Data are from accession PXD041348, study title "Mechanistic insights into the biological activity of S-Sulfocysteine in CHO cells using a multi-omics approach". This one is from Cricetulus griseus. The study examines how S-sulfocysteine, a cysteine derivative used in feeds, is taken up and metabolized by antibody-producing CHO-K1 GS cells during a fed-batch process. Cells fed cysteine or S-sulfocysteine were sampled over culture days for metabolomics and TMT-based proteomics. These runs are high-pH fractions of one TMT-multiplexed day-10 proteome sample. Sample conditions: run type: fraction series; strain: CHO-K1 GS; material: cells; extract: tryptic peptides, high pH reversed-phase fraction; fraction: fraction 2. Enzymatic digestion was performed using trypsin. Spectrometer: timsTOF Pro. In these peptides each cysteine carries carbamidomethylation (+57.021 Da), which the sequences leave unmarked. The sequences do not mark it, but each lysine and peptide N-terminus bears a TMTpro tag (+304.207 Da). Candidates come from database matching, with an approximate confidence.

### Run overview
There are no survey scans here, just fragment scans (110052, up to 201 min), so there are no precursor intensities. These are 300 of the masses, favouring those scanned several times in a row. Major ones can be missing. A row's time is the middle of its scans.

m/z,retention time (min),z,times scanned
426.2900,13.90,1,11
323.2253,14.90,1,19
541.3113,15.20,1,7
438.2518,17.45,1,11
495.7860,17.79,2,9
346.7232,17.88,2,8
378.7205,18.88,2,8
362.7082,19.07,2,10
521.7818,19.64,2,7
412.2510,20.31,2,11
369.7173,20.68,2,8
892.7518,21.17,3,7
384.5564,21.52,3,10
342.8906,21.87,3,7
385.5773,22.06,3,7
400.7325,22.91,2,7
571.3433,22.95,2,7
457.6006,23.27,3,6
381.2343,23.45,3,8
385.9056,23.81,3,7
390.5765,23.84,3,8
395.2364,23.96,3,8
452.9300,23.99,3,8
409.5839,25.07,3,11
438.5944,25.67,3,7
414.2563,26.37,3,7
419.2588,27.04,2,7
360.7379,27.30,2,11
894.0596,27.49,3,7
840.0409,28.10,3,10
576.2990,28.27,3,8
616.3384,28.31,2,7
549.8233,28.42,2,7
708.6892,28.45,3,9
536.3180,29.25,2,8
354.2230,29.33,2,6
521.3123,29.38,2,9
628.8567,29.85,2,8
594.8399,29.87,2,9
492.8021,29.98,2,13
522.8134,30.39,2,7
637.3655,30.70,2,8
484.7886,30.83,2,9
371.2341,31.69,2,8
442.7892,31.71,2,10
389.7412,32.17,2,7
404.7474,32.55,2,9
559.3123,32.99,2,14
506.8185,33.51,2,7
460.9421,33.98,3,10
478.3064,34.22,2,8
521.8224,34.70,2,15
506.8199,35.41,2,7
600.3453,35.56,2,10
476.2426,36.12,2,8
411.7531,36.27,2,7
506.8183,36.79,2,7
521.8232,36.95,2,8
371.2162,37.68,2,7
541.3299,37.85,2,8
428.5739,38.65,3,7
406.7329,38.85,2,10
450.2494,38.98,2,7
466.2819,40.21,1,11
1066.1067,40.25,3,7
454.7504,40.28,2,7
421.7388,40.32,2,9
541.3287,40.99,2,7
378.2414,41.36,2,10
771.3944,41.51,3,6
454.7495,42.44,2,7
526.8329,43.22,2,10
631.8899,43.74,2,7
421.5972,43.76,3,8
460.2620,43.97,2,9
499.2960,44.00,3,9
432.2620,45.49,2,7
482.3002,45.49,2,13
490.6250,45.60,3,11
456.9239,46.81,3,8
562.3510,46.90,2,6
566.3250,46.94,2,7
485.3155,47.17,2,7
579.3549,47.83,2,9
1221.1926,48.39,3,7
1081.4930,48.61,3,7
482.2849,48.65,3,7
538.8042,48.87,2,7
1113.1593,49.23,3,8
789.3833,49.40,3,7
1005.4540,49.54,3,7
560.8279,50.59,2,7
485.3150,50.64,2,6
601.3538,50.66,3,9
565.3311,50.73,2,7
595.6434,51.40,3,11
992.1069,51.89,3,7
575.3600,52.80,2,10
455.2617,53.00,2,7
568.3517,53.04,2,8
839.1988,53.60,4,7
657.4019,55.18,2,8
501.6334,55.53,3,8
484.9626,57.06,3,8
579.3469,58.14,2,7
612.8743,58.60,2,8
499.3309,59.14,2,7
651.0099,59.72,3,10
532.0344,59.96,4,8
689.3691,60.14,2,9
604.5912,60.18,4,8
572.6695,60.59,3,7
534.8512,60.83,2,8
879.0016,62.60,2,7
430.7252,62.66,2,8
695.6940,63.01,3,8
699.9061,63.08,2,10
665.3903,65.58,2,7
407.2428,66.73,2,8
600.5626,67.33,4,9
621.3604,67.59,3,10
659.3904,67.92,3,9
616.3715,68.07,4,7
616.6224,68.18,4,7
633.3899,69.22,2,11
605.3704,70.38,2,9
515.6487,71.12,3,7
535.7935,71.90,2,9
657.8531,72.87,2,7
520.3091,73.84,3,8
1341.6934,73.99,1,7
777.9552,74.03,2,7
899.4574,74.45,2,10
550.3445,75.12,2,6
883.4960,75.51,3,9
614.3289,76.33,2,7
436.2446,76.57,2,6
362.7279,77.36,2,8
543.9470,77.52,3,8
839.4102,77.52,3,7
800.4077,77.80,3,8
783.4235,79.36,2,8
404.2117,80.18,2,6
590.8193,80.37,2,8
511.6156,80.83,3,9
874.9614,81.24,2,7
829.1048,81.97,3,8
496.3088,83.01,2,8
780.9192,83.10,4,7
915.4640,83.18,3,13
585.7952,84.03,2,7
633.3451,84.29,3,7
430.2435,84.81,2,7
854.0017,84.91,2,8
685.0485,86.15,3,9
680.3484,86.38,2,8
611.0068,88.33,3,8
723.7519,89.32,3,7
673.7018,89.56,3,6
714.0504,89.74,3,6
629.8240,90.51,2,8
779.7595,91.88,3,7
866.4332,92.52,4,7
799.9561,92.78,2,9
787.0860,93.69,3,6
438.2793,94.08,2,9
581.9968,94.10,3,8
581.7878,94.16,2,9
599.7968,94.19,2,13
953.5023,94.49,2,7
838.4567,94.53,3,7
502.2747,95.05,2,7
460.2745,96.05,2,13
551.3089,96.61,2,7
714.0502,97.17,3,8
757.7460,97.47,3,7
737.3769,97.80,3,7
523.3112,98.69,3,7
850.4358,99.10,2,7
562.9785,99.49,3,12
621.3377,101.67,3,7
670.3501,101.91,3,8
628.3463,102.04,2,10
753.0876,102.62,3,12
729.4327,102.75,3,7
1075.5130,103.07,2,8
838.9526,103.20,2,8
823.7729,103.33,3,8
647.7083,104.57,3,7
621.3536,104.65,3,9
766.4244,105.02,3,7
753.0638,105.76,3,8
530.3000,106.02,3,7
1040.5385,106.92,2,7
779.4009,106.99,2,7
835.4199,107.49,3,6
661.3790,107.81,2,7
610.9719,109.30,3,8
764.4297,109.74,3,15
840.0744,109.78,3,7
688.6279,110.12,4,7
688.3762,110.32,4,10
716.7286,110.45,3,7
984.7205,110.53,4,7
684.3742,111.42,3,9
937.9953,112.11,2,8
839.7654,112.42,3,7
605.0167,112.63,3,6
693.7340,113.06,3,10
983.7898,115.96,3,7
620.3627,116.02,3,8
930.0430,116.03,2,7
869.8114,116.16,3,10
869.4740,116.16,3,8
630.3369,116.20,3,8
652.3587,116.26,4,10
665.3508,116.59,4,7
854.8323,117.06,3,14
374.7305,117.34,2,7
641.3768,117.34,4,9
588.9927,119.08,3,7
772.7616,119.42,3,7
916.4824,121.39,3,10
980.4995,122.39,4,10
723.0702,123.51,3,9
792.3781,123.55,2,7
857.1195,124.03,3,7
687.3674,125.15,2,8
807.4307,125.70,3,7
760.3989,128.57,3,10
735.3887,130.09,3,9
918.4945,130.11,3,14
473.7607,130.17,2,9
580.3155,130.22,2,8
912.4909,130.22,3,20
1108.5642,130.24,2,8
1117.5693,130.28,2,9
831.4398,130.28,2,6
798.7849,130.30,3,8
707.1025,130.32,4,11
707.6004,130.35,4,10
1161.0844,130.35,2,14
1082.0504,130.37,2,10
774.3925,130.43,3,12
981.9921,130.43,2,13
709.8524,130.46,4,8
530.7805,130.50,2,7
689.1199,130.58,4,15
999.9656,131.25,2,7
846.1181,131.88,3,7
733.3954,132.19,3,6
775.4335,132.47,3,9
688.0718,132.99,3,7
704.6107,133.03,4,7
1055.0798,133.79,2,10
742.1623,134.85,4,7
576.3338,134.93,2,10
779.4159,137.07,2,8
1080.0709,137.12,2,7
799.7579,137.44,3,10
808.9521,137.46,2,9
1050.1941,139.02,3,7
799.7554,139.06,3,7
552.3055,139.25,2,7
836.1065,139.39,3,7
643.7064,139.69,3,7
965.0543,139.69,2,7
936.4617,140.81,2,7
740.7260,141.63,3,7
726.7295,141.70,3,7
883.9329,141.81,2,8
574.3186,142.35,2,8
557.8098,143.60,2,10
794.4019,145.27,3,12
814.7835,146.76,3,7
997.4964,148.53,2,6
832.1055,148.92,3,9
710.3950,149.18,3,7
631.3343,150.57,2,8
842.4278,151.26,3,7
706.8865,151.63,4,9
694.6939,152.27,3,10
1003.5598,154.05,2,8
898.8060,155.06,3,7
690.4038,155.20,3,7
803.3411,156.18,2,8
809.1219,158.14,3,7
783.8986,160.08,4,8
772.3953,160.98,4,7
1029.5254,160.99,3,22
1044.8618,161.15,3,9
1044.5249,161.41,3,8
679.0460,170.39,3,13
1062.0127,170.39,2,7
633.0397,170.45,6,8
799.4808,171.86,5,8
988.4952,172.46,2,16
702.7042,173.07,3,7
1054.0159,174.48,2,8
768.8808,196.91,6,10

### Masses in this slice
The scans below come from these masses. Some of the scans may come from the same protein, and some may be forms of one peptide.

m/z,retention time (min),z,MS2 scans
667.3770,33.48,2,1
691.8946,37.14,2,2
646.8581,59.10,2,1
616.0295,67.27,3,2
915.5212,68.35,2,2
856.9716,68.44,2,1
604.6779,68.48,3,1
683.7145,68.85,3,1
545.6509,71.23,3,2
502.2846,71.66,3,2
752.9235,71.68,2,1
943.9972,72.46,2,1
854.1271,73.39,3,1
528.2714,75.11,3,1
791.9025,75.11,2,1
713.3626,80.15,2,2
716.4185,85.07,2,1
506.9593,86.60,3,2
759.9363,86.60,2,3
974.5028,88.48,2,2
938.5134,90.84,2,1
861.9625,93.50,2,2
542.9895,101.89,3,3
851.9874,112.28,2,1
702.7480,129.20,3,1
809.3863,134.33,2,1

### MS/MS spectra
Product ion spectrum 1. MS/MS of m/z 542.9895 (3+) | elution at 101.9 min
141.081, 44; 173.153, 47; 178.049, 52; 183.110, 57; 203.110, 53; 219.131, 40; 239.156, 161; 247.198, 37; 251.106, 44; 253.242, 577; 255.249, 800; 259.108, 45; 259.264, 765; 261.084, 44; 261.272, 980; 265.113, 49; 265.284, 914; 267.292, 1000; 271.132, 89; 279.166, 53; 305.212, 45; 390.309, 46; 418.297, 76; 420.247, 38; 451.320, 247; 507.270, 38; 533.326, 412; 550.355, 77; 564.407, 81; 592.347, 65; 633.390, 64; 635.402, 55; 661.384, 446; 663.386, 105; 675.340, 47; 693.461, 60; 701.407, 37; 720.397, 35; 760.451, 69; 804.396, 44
Peak assignments: y1 at 451.320, y2 at 564.407, b1 at 418.297, b2 at 533.326, b3 at 661.384, b4 at 760.451, a3 at 633.390, tag ion at 305.212
Call: LDQVSSEIK
Conf.: very high
Protein: Very-long-chain 3-oxoacyl-CoA reductase (Hsd17b12, G3HWX8)

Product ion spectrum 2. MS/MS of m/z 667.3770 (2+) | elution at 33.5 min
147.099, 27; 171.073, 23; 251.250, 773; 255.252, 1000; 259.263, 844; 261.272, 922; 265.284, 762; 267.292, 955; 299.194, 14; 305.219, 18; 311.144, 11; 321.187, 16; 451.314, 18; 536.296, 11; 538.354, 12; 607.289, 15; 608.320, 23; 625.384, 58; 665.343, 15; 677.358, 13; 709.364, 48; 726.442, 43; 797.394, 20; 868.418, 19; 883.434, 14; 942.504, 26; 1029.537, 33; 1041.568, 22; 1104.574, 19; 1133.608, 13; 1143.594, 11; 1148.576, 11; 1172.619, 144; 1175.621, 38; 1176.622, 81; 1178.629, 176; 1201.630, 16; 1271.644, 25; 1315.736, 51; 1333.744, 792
Peak assignments: y1 at 451.314, y2 at 538.354, y3 at 625.384, y4 at 726.442, y6 at 942.504, b3 at 608.320, b4 at 709.364, b6 at 883.434, prec at 1333.744
Call: SSETSSK
Conf.: moderate
Protein: Ankycorbin isoform X1 (Rai14, A0A9J7J9M1), if the peptide is right

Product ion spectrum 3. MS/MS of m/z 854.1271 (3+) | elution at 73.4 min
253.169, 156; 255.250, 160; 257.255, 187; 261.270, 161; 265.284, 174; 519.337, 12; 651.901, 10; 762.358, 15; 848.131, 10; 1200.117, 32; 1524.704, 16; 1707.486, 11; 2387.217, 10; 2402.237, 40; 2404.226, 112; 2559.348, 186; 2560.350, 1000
Peak assignments: y10^2 at 762.358, b5^2 at 519.337, b8^2 at 651.901, prec-H2O^3 at 848.131, prec at 2560.350
Call: AGATKPPAEECEEMK
Conf.: low
Protein: Ankycorbin isoform X1 (Rai14, A0A9J7J9M1), if the peptide is right

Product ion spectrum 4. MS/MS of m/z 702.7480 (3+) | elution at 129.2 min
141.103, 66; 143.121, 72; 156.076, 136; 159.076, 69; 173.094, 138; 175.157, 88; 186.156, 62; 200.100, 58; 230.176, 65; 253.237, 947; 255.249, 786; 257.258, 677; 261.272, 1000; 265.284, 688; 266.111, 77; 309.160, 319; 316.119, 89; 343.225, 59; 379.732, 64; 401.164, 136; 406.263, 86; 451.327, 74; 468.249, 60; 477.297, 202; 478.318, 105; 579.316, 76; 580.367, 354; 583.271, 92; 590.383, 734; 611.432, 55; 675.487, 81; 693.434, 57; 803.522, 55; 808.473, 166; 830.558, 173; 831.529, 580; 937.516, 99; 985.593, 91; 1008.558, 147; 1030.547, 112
Peak assignments: y1 at 451.327, y2 at 580.367, y3 at 693.434, y4 at 808.473, y5 at 937.516, y6 at 1008.558, b1 at 406.263, b2 at 477.297, b3 at 590.383, b5 at 831.529, b7 at 985.593, internal PGIAE at 468.249, internal PGIAED at 583.271
Call: TAILQPGIAEDLEK
Conf.: very high
Protein: Lysophosphatidic acid phosphatase type 6 (I79_004478, G3H2Q8)

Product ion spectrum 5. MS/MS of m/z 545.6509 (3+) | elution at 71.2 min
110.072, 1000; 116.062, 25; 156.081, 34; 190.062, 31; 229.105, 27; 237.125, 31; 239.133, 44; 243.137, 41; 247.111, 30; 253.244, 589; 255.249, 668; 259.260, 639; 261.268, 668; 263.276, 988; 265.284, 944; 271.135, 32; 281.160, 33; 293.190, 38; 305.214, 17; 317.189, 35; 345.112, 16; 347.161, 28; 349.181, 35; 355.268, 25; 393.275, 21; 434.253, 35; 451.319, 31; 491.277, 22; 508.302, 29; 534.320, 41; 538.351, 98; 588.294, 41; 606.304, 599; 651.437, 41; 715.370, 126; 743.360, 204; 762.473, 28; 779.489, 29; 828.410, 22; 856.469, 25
Peak assignments: y1 at 451.319, y2 at 538.351, y3 at 651.437, y4 at 779.489, b1 at 434.253, b2 at 491.277, b3 at 606.304, b4 at 743.360, y4-NH3 at 762.473, b3-H2O at 588.294, a4 at 715.370, imm(H) at 110.072, tag ion at 305.214
Call: EGDHLQLSK
Conf.: very high
Protein: Palmitoyl-protein thioesterase 1 (Ppt1, G3HN89)

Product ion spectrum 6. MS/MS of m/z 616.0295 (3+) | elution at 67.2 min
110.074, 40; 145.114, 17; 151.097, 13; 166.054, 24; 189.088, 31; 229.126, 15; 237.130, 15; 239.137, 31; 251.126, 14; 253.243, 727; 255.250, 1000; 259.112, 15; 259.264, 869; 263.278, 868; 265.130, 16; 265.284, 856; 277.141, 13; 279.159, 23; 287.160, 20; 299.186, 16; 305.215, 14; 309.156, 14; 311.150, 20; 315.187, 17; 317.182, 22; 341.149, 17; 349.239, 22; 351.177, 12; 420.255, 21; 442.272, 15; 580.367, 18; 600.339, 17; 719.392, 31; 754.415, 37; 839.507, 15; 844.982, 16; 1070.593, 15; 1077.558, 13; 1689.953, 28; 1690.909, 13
Peak assignments: y2 at 580.367, b4 at 719.392, tag ion at 305.215
Call: LEGDKDEK
Conf.: low
Protein: Ankycorbin isoform X1 (Rai14, A0A9J7J9M1), if the peptide is right

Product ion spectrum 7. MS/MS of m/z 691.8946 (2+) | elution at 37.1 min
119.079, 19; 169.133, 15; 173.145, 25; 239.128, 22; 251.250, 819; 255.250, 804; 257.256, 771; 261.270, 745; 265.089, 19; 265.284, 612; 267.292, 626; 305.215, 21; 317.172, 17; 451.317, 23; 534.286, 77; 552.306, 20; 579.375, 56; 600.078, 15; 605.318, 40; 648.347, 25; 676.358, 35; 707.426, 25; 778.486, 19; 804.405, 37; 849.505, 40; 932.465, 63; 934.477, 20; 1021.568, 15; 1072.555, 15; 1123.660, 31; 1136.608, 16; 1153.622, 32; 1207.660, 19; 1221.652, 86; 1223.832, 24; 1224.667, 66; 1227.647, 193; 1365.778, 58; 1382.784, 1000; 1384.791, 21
Peak assignments: y1 at 451.317, y2 at 579.375, y3 at 707.426, y4 at 778.486, y5 at 849.505, y7 at 1021.568, b3 at 534.286, b4 at 605.318, b5 at 676.358, b6 at 804.405, b7 at 932.465, prec at 1382.784, tag ion at 305.215
Call: GGDAAQQK
Conf.: high
Protein: 3'-5' exoribonuclease 1 (Eri1, A0A3L7IIX3)

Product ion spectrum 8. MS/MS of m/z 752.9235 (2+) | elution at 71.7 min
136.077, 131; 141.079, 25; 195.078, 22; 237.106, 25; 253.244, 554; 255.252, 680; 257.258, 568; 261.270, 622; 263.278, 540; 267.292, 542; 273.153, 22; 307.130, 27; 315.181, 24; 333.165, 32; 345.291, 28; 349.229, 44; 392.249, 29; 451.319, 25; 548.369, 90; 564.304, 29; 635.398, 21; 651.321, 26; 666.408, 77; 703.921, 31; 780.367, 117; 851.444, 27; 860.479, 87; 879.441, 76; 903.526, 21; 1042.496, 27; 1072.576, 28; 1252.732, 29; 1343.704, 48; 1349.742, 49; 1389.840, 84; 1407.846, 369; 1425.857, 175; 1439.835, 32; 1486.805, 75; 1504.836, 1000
Peak assignments: y9 at 1072.576, prec at 1504.836
Call: QLQAELQSQR
Conf.: low
Protein: Ankycorbin isoform X1 (Rai14, A0A9J7J9M1), if the peptide is right
Probable co-eluting peptide: SGDSEVYQM(ox)GDVSQK (3+), giving y1 at 451.319, y3 at 666.408, b5 at 780.367, b6 at 879.441, b7 at 1042.496

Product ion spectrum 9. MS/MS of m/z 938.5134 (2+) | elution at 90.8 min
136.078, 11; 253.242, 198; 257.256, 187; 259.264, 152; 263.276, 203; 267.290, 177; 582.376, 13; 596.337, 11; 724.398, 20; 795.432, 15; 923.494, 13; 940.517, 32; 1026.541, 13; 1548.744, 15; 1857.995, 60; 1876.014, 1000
Peak assignments: b2 at 596.337, b3 at 724.398, b4 at 795.432, b5 at 923.494, prec at 1876.014, imm(Y) at 136.078
Call: YQQAQEEIMK
Conf.: high
Protein: Ankycorbin isoform X1 (Rai14, A0A9J7J9M1)

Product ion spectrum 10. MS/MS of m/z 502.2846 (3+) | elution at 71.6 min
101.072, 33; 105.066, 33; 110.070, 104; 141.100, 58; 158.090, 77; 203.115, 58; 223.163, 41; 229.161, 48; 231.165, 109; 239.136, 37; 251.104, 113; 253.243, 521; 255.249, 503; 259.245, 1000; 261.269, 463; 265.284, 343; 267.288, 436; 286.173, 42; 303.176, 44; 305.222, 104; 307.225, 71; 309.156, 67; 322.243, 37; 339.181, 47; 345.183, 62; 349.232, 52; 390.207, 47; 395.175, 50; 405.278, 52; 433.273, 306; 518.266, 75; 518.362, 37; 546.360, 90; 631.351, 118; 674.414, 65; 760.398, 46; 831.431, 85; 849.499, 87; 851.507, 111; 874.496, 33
Peak assignments: y2 at 303.176, y3 at 390.207, y4 at 518.266, y5 at 631.351, y6 at 760.398, y7 at 831.431, b1 at 433.273, b2 at 546.360, b3 at 674.414, b5 at 874.496, y1-NH3 at 158.090, a1 at 405.278, a2 at 518.362, imm(Q) at 101.072
Call: QLQAELQSQR
Conf.: very high
Protein: Ankycorbin isoform X1 (Rai14, A0A9J7J9M1)

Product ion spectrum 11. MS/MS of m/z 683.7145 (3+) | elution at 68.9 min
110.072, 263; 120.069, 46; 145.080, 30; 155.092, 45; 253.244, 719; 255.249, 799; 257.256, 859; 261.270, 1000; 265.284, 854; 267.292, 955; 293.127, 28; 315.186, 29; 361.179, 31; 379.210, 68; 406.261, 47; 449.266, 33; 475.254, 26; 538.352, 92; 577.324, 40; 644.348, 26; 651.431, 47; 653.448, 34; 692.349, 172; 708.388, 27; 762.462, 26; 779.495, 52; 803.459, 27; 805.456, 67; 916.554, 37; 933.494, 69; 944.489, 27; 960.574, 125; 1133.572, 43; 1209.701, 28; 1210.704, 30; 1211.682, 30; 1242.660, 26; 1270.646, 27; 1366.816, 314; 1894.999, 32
Peak assignments: y2 at 538.352, y3 at 651.431, y4 at 779.495, y5 at 916.554, b2 at 449.266, b3 at 577.324, b4 at 692.349, b6 at 933.494, b8 at 1133.572, b9 at 1270.646, y4-NH3 at 762.462, imm(H) at 110.072
Call: GSQDLQEAHQLSK
Conf.: high
Protein: Alanine--tRNA ligase (AARS, A0A8C2LLN4)

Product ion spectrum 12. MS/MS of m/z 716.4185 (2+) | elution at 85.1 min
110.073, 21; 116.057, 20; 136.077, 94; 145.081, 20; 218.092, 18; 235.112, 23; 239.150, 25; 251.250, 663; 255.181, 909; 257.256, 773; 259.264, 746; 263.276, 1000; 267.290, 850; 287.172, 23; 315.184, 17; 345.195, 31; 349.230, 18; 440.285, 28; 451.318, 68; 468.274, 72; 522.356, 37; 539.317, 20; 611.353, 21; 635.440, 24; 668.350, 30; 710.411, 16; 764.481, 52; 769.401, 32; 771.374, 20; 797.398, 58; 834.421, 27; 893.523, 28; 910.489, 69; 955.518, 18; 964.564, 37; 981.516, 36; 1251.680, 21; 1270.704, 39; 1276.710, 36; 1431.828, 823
Peak assignments: y1 at 451.318, y2 at 522.356, y3 at 635.440, y4 at 764.481, y5 at 893.523, y6 at 964.564, b1 at 468.274, b2 at 539.317, b3 at 668.350, b4 at 797.398, b5 at 910.489, b6 at 981.516, a1 at 440.285, a4 at 769.401, prec at 1431.828, imm(Y) at 136.077
Call: YAEELAK
Conf.: high
Protein: Very-long-chain 3-oxoacyl-CoA reductase (Hsd17b12, G3HWX8)

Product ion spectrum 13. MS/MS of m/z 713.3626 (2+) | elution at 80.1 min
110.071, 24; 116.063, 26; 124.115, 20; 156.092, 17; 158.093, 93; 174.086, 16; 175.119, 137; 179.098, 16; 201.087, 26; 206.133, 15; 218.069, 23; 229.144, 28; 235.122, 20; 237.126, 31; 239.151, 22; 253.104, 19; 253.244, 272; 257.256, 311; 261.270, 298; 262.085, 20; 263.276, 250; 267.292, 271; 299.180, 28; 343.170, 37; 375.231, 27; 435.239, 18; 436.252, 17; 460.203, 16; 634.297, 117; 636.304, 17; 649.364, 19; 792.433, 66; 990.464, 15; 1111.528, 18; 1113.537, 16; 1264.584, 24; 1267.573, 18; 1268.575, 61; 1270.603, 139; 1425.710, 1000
Peak assignments: y1 at 175.119, y5 at 634.297, y8 at 990.464, b1 at 436.252, b4 at 792.433, y1-NH3 at 158.093, prec at 1425.710
Call: MLQDGCELR
Conf.: high
Protein: 3'-5' exoribonuclease 1 (Eri1, A0A3L7IIX3)

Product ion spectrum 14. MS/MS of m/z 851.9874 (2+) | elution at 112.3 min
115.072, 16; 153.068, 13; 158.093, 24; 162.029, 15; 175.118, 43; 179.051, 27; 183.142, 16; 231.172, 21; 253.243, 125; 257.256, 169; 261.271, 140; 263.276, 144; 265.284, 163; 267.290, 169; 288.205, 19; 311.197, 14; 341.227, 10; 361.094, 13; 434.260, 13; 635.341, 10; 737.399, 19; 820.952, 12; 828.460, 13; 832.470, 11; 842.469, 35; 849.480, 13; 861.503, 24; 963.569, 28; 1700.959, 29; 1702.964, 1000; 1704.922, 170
Peak assignments: y1 at 175.118, y2 at 288.205, y7 at 842.469, b1 at 434.260, b5 at 861.503, y1-NH3 at 158.093, prec at 1702.964
Call: ENITVPLQTDLR
Conf.: high
Protein: Serine/threonine-protein kinase/endoribonuclease IRE1 (Ern1, A0A8C2LDU9)

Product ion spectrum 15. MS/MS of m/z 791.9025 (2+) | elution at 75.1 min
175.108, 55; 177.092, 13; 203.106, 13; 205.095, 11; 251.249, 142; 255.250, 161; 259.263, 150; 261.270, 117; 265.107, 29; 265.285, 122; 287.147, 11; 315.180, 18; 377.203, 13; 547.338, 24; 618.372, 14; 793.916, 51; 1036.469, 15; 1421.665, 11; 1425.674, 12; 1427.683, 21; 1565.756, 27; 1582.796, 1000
Peak assignments: y9 at 1036.469, b2 at 547.338, b3 at 618.372, prec at 1582.796
Call: EIAMTNGCINR
Conf.: low
Protein: 3'-5' exoribonuclease 1 (Eri1, A0A3L7IIX3), if the peptide is right

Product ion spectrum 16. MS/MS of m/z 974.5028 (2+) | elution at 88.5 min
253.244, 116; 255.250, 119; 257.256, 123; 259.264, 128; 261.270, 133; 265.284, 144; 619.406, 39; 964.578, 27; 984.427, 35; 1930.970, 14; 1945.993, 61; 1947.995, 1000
Peak assignments: y3 at 619.406, y6 at 964.578, b6 at 984.427, prec at 1947.995
Call: SSTCEDPFTPAK
Conf.: low
Protein: Nuclear pore complex protein Nup153 (Nup153, A0A8C2MQX2), if the peptide is right

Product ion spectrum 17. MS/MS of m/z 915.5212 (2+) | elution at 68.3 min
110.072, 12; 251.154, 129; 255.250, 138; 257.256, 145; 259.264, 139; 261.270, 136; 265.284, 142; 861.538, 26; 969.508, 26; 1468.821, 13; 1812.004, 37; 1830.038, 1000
Peak assignments: y5 at 861.538, y10 at 1468.821, b6 at 969.508, prec at 1830.038, imm(H) at 110.072
Call: GHLENNPALEK
Conf.: low
Protein: Large ribosomal subunit protein uL10 (LOC100762631, A0A9J7J9N0), if the peptide is right

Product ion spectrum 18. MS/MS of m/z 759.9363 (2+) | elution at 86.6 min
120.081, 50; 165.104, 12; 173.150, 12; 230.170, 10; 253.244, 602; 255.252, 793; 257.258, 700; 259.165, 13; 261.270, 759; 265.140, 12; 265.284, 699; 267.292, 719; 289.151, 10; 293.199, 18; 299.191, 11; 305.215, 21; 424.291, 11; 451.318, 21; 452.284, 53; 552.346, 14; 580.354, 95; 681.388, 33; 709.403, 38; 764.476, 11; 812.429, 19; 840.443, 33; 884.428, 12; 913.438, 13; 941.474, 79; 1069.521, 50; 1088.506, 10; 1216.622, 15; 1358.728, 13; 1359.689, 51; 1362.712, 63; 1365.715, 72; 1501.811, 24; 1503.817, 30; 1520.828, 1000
Against scan 12, the neutral mass is about 87.04 Da heavier. Recurring here: scan 12's y1 and y4. Moved by the same mass: that scan's b4 to 884.428 (b5 here).
Peak assignments: y1 at 451.318, y4 at 764.476, b5 at 884.428, tag ion at 305.215
Call: SYAEELAK
Conf.: high
Protein: Very-long-chain 3-oxoacyl-CoA reductase (Hsd17b12, G3HWX8)
Probable co-eluting peptide: FQTMEEK (2+), giving b3 at 681.388, y3 at 709.403, b4 at 812.429, y4 at 840.443, b5 at 941.474

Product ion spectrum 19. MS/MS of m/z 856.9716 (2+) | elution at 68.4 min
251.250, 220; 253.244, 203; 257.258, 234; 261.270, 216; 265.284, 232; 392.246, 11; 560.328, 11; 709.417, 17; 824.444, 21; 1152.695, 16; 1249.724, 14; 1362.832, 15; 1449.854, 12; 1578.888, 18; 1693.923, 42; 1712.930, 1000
Peak assignments: y4 at 709.417, y5 at 824.444, b1 at 392.246, b3 at 560.328, prec at 1712.930
Call: SPAESIDNSGK
Conf.: high
Protein: Ankycorbin isoform X1 (Rai14, A0A9J7J9M1)

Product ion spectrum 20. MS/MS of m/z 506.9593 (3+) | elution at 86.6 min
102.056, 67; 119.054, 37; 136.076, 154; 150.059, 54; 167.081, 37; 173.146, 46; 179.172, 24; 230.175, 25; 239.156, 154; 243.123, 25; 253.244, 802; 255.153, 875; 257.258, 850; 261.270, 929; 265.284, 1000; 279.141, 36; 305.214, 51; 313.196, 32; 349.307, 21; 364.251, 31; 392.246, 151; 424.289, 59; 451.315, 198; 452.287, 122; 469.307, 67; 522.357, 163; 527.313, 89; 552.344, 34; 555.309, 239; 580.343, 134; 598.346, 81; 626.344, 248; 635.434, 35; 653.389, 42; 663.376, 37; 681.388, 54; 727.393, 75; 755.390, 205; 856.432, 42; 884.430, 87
Against scan 12, the neutral mass is about 87.03 Da heavier. Recurring here: scan 12's y1, y2 and y3. Moved by the same mass: that scan's b1 to 555.309 (b2 here), b2 to 626.344 (b3 here), b3 to 755.390 (b4 here), b4 to 884.430 (b5 here).
Peak assignments: y1 at 451.315, y2 at 522.357, y3 at 635.434, b1 at 392.246, b2 at 555.309, b3 at 626.344, b4 at 755.390, b5 at 884.430, a1 at 364.251, a2 at 527.313, a3 at 598.346, a4 at 727.393, a5 at 856.432, imm(E) at 102.056, imm(Y) at 136.076, tag ion at 305.214
Call: SYAEELAK
Conf.: very high
Protein: Very-long-chain 3-oxoacyl-CoA reductase (Hsd17b12, G3HWX8)

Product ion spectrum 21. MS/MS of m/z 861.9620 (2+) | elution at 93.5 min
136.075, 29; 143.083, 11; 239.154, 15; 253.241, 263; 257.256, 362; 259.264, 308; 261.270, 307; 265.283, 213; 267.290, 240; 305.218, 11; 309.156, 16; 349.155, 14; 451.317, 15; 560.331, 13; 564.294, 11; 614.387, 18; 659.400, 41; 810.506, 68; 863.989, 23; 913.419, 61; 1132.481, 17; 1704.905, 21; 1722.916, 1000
Peak assignments: y1 at 451.317, y2 at 614.387, y4 at 810.506, b3 at 564.294, b6 at 913.419, prec at 1722.916, imm(Y) at 136.075
Call: GSDFSDPVYK
Conf.: moderate
Protein: 3'-5' exoribonuclease 1 (Eri1, A0A3L7IIX3), if the peptide is right

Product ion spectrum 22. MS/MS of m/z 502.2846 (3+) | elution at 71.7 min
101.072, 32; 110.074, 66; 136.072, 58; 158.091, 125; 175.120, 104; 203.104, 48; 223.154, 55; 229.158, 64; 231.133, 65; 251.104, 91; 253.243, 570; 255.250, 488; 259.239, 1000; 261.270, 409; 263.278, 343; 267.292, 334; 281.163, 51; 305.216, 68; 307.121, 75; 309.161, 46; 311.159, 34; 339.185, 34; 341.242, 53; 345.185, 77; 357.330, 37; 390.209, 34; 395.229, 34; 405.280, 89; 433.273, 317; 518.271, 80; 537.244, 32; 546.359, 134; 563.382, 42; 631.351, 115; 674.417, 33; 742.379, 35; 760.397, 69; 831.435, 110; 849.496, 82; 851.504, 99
The same precursor as scan 10 and at about the same time. The peaks in common include scan 10's b1, b2, b3, y3, y4, y5, y6 and y7.
Peak assignments: y1 at 175.120, y3 at 390.209, y4 at 518.271, y5 at 631.351, y6 at 760.397, y7 at 831.435, b1 at 433.273, b2 at 546.359, b3 at 674.417, y1-NH3 at 158.091, y6-H2O at 742.379, a1 at 405.280, imm(Q) at 101.072, tag ion at 305.216
Call: QLQAELQSQR
Conf.: very high
Protein: Ankycorbin isoform X1 (Rai14, A0A9J7J9M1)

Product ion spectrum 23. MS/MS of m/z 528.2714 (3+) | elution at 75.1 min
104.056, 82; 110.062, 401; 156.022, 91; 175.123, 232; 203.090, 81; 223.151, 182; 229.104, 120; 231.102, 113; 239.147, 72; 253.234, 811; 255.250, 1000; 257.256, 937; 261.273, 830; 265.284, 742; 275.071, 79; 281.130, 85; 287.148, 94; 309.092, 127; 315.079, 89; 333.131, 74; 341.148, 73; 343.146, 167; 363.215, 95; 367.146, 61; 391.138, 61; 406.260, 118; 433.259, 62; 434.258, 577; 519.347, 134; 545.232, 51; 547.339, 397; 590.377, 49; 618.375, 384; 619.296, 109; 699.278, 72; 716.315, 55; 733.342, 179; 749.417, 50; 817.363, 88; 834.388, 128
Peak assignments: y5 at 619.296, y6 at 733.342, y7 at 834.388, b1 at 434.258, b2 at 547.339, b3 at 618.375, b4 at 749.417, y6-NH3 at 716.315, y7-NH3 at 817.363, a1 at 406.260, a2 at 519.347, a3 at 590.377
Call: EIAMTNGCINR
Conf.: very high
Protein: 3'-5' exoribonuclease 1 (Eri1, A0A3L7IIX3)

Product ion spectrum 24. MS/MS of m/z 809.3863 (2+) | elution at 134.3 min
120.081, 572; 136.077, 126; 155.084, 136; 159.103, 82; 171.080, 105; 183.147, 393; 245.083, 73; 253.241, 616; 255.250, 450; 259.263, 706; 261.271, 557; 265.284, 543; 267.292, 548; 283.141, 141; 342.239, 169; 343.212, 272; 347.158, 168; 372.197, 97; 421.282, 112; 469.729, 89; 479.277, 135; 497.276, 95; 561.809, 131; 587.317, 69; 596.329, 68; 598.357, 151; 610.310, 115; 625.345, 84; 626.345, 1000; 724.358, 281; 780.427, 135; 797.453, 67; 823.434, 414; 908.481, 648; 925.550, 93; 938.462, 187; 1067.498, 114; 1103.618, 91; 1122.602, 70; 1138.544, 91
Peak assignments: b2 at 479.277, b3 at 610.310, b4 at 724.358, b5 at 823.434, b6 at 938.462, b7 at 1067.498, b8 at 1138.544, imm(F) at 120.081
Call: SSMNVDEAFNSL
Conf.: very high
Protein: Ras-related protein Rab-13 (Rab13, A0A8C2MV92)

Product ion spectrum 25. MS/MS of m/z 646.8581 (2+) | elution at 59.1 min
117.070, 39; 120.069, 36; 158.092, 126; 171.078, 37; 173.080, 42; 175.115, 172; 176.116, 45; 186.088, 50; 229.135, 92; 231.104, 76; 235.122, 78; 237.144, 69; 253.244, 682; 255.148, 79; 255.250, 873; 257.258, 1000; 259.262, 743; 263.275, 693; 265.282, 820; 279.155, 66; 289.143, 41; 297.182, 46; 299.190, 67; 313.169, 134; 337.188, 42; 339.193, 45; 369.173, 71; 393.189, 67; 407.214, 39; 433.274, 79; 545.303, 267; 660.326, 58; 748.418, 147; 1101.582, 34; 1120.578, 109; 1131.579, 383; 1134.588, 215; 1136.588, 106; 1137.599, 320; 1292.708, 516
Peak assignments: y5 at 545.303, y6 at 660.326, b1 at 433.274, b4 at 748.418, y1-NH3 at 158.092, y2-NH3 at 255.148, b8-NH3 at 1101.582, prec at 1292.708
Call: QLSDVSSPR
Conf.: high
Protein: Ankycorbin isoform X1 (Rai14, A0A9J7J9M1)

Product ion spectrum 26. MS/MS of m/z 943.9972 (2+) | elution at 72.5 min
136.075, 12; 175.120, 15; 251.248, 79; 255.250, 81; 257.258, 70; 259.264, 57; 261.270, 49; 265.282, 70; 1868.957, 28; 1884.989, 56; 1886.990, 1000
Peak assignments: y1 at 175.120, prec at 1886.990, imm(Y) at 136.075
Call: QLNAQSYGVTSSTAR
Conf.: low
Protein: Nuclear pore complex protein Nup153 (Nup153, A0A8C2MQX2), if the peptide is right

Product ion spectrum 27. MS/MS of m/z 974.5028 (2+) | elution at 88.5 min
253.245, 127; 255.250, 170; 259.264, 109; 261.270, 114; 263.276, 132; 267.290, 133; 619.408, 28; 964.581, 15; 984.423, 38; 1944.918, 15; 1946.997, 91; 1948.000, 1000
Peak assignments: y3 at 619.408, y6 at 964.581, b6 at 984.423, prec at 1948.000
Call: SSTCEDPFTPAK
Conf.: low
Protein: Nuclear pore complex protein Nup153 (Nup153, A0A8C2MQX2), if the peptide is right

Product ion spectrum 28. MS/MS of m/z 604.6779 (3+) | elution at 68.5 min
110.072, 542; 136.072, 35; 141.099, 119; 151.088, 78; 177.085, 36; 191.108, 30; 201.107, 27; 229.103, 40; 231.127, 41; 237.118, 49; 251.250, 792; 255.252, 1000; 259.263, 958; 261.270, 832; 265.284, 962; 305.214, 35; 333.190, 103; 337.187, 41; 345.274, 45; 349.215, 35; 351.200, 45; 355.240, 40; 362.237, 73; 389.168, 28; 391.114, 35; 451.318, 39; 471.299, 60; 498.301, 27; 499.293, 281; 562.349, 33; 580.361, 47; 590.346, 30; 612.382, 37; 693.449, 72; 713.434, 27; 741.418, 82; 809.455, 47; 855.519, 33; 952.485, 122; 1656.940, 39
Peak assignments: -
Call: unknown

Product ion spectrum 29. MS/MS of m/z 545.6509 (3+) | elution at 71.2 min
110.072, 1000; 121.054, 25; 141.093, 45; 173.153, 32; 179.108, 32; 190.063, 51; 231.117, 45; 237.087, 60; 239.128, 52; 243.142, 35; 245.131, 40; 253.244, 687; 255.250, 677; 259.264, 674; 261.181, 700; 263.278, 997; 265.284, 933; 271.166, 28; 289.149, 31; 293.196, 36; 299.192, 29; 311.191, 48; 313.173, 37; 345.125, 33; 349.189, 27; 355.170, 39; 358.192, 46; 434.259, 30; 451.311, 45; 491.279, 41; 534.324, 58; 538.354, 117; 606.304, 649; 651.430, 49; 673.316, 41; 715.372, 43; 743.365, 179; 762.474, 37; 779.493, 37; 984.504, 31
The same precursor as scan 5 and at about the same time. The peaks in common include scan 5's b1, b2, b3, b4, y1, y2, y3 and y4.
Peak assignments: y1 at 451.311, y2 at 538.354, y3 at 651.430, y4 at 779.493, b1 at 434.259, b2 at 491.279, b3 at 606.304, b4 at 743.365, b6 at 984.504, y4-NH3 at 762.474, a4 at 715.372, imm(H) at 110.072
Call: EGDHLQLSK
Conf.: very high
Protein: Palmitoyl-protein thioesterase 1 (Ppt1, G3HN89)

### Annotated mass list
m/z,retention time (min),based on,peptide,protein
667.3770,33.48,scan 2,SSETSSK (uncertain),"Rai14, if the peptide is right"
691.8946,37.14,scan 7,GGDAAQQK,Eri1
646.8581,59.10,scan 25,QLSDVSSPR,Rai14
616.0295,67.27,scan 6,LEGDKDEK (only a guess),"Rai14, if the peptide is right"
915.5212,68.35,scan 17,GHLENNPALEK (uncertain),"Large ribosomal subunit protein uL10 (A0A9J7J9N0), if the peptide is right"
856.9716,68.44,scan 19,SPAESIDNSGK,Rai14
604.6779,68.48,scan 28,not assigned,-
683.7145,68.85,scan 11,GSQDLQEAHQLSK,AARS
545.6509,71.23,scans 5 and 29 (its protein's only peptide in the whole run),EGDHLQLSK,Ppt1 (rests on one peptide)
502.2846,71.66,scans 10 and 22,QLQAELQSQR,Rai14
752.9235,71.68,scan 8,QLQAELQSQR (uncertain),"Rai14, if the peptide is right"
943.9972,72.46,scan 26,QLNAQSYGVTSSTAR (uncertain),"Nup153, if the peptide is right"
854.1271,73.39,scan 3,AGATKPPAEECEEMK (uncertain),"Rai14, if the peptide is right"
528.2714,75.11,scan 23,EIAMTNGCINR,Eri1
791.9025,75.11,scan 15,EIAMTNGCINR (uncertain),"Eri1, if the peptide is right"
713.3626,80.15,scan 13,MLQDGCELR,Eri1
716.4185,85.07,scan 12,YAEELAK,Hsd17b12
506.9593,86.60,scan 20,SYAEELAK,Hsd17b12
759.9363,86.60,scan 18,SYAEELAK,Hsd17b12
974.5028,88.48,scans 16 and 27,SSTCEDPFTPAK (uncertain),"Nup153, if the peptide is right"
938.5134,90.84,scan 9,YQQAQEEIMK,Rai14
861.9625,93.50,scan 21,GSDFSDPVYK (uncertain),"Eri1, if the peptide is right"
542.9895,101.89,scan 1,LDQVSSEIK,Hsd17b12
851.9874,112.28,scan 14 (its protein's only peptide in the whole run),ENITVPLQTDLR,Ern1 (rests on one peptide)
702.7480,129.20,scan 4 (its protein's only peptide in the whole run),TAILQPGIAEDLEK,Lysophosphatidic acid phosphatase type 6 (G3H2Q8) (rests on one peptide)
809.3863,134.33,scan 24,SSMNVDEAFNSL,Rab13

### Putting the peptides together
- Scans 1, 12, 18 and 20: 3 peptides of Very-long-chain 3-oxoacyl-CoA reductase (Hsd17b12, G3HWX8). These scans cover residues 65-72 and 87-95 of its 312 residues.
- Scans 7, 13 and 23: 3 peptides of 3'-5' exoribonuclease 1 (Eri1, A0A3L7IIX3). These scans cover residues 10-17, 64-74 and 305-313 of its 345 residues. Scans 15 and 21 may belong here too.
- Scans 9, 10, 19, 22 and 25: 4 peptides of Ankycorbin isoform X1 (Rai14, A0A9J7J9M1). These scans cover residues 110-120, 284-292, 453-462 and 600-609 of its 978 residues. Scans 2, 3, 6 and 8 may belong here too.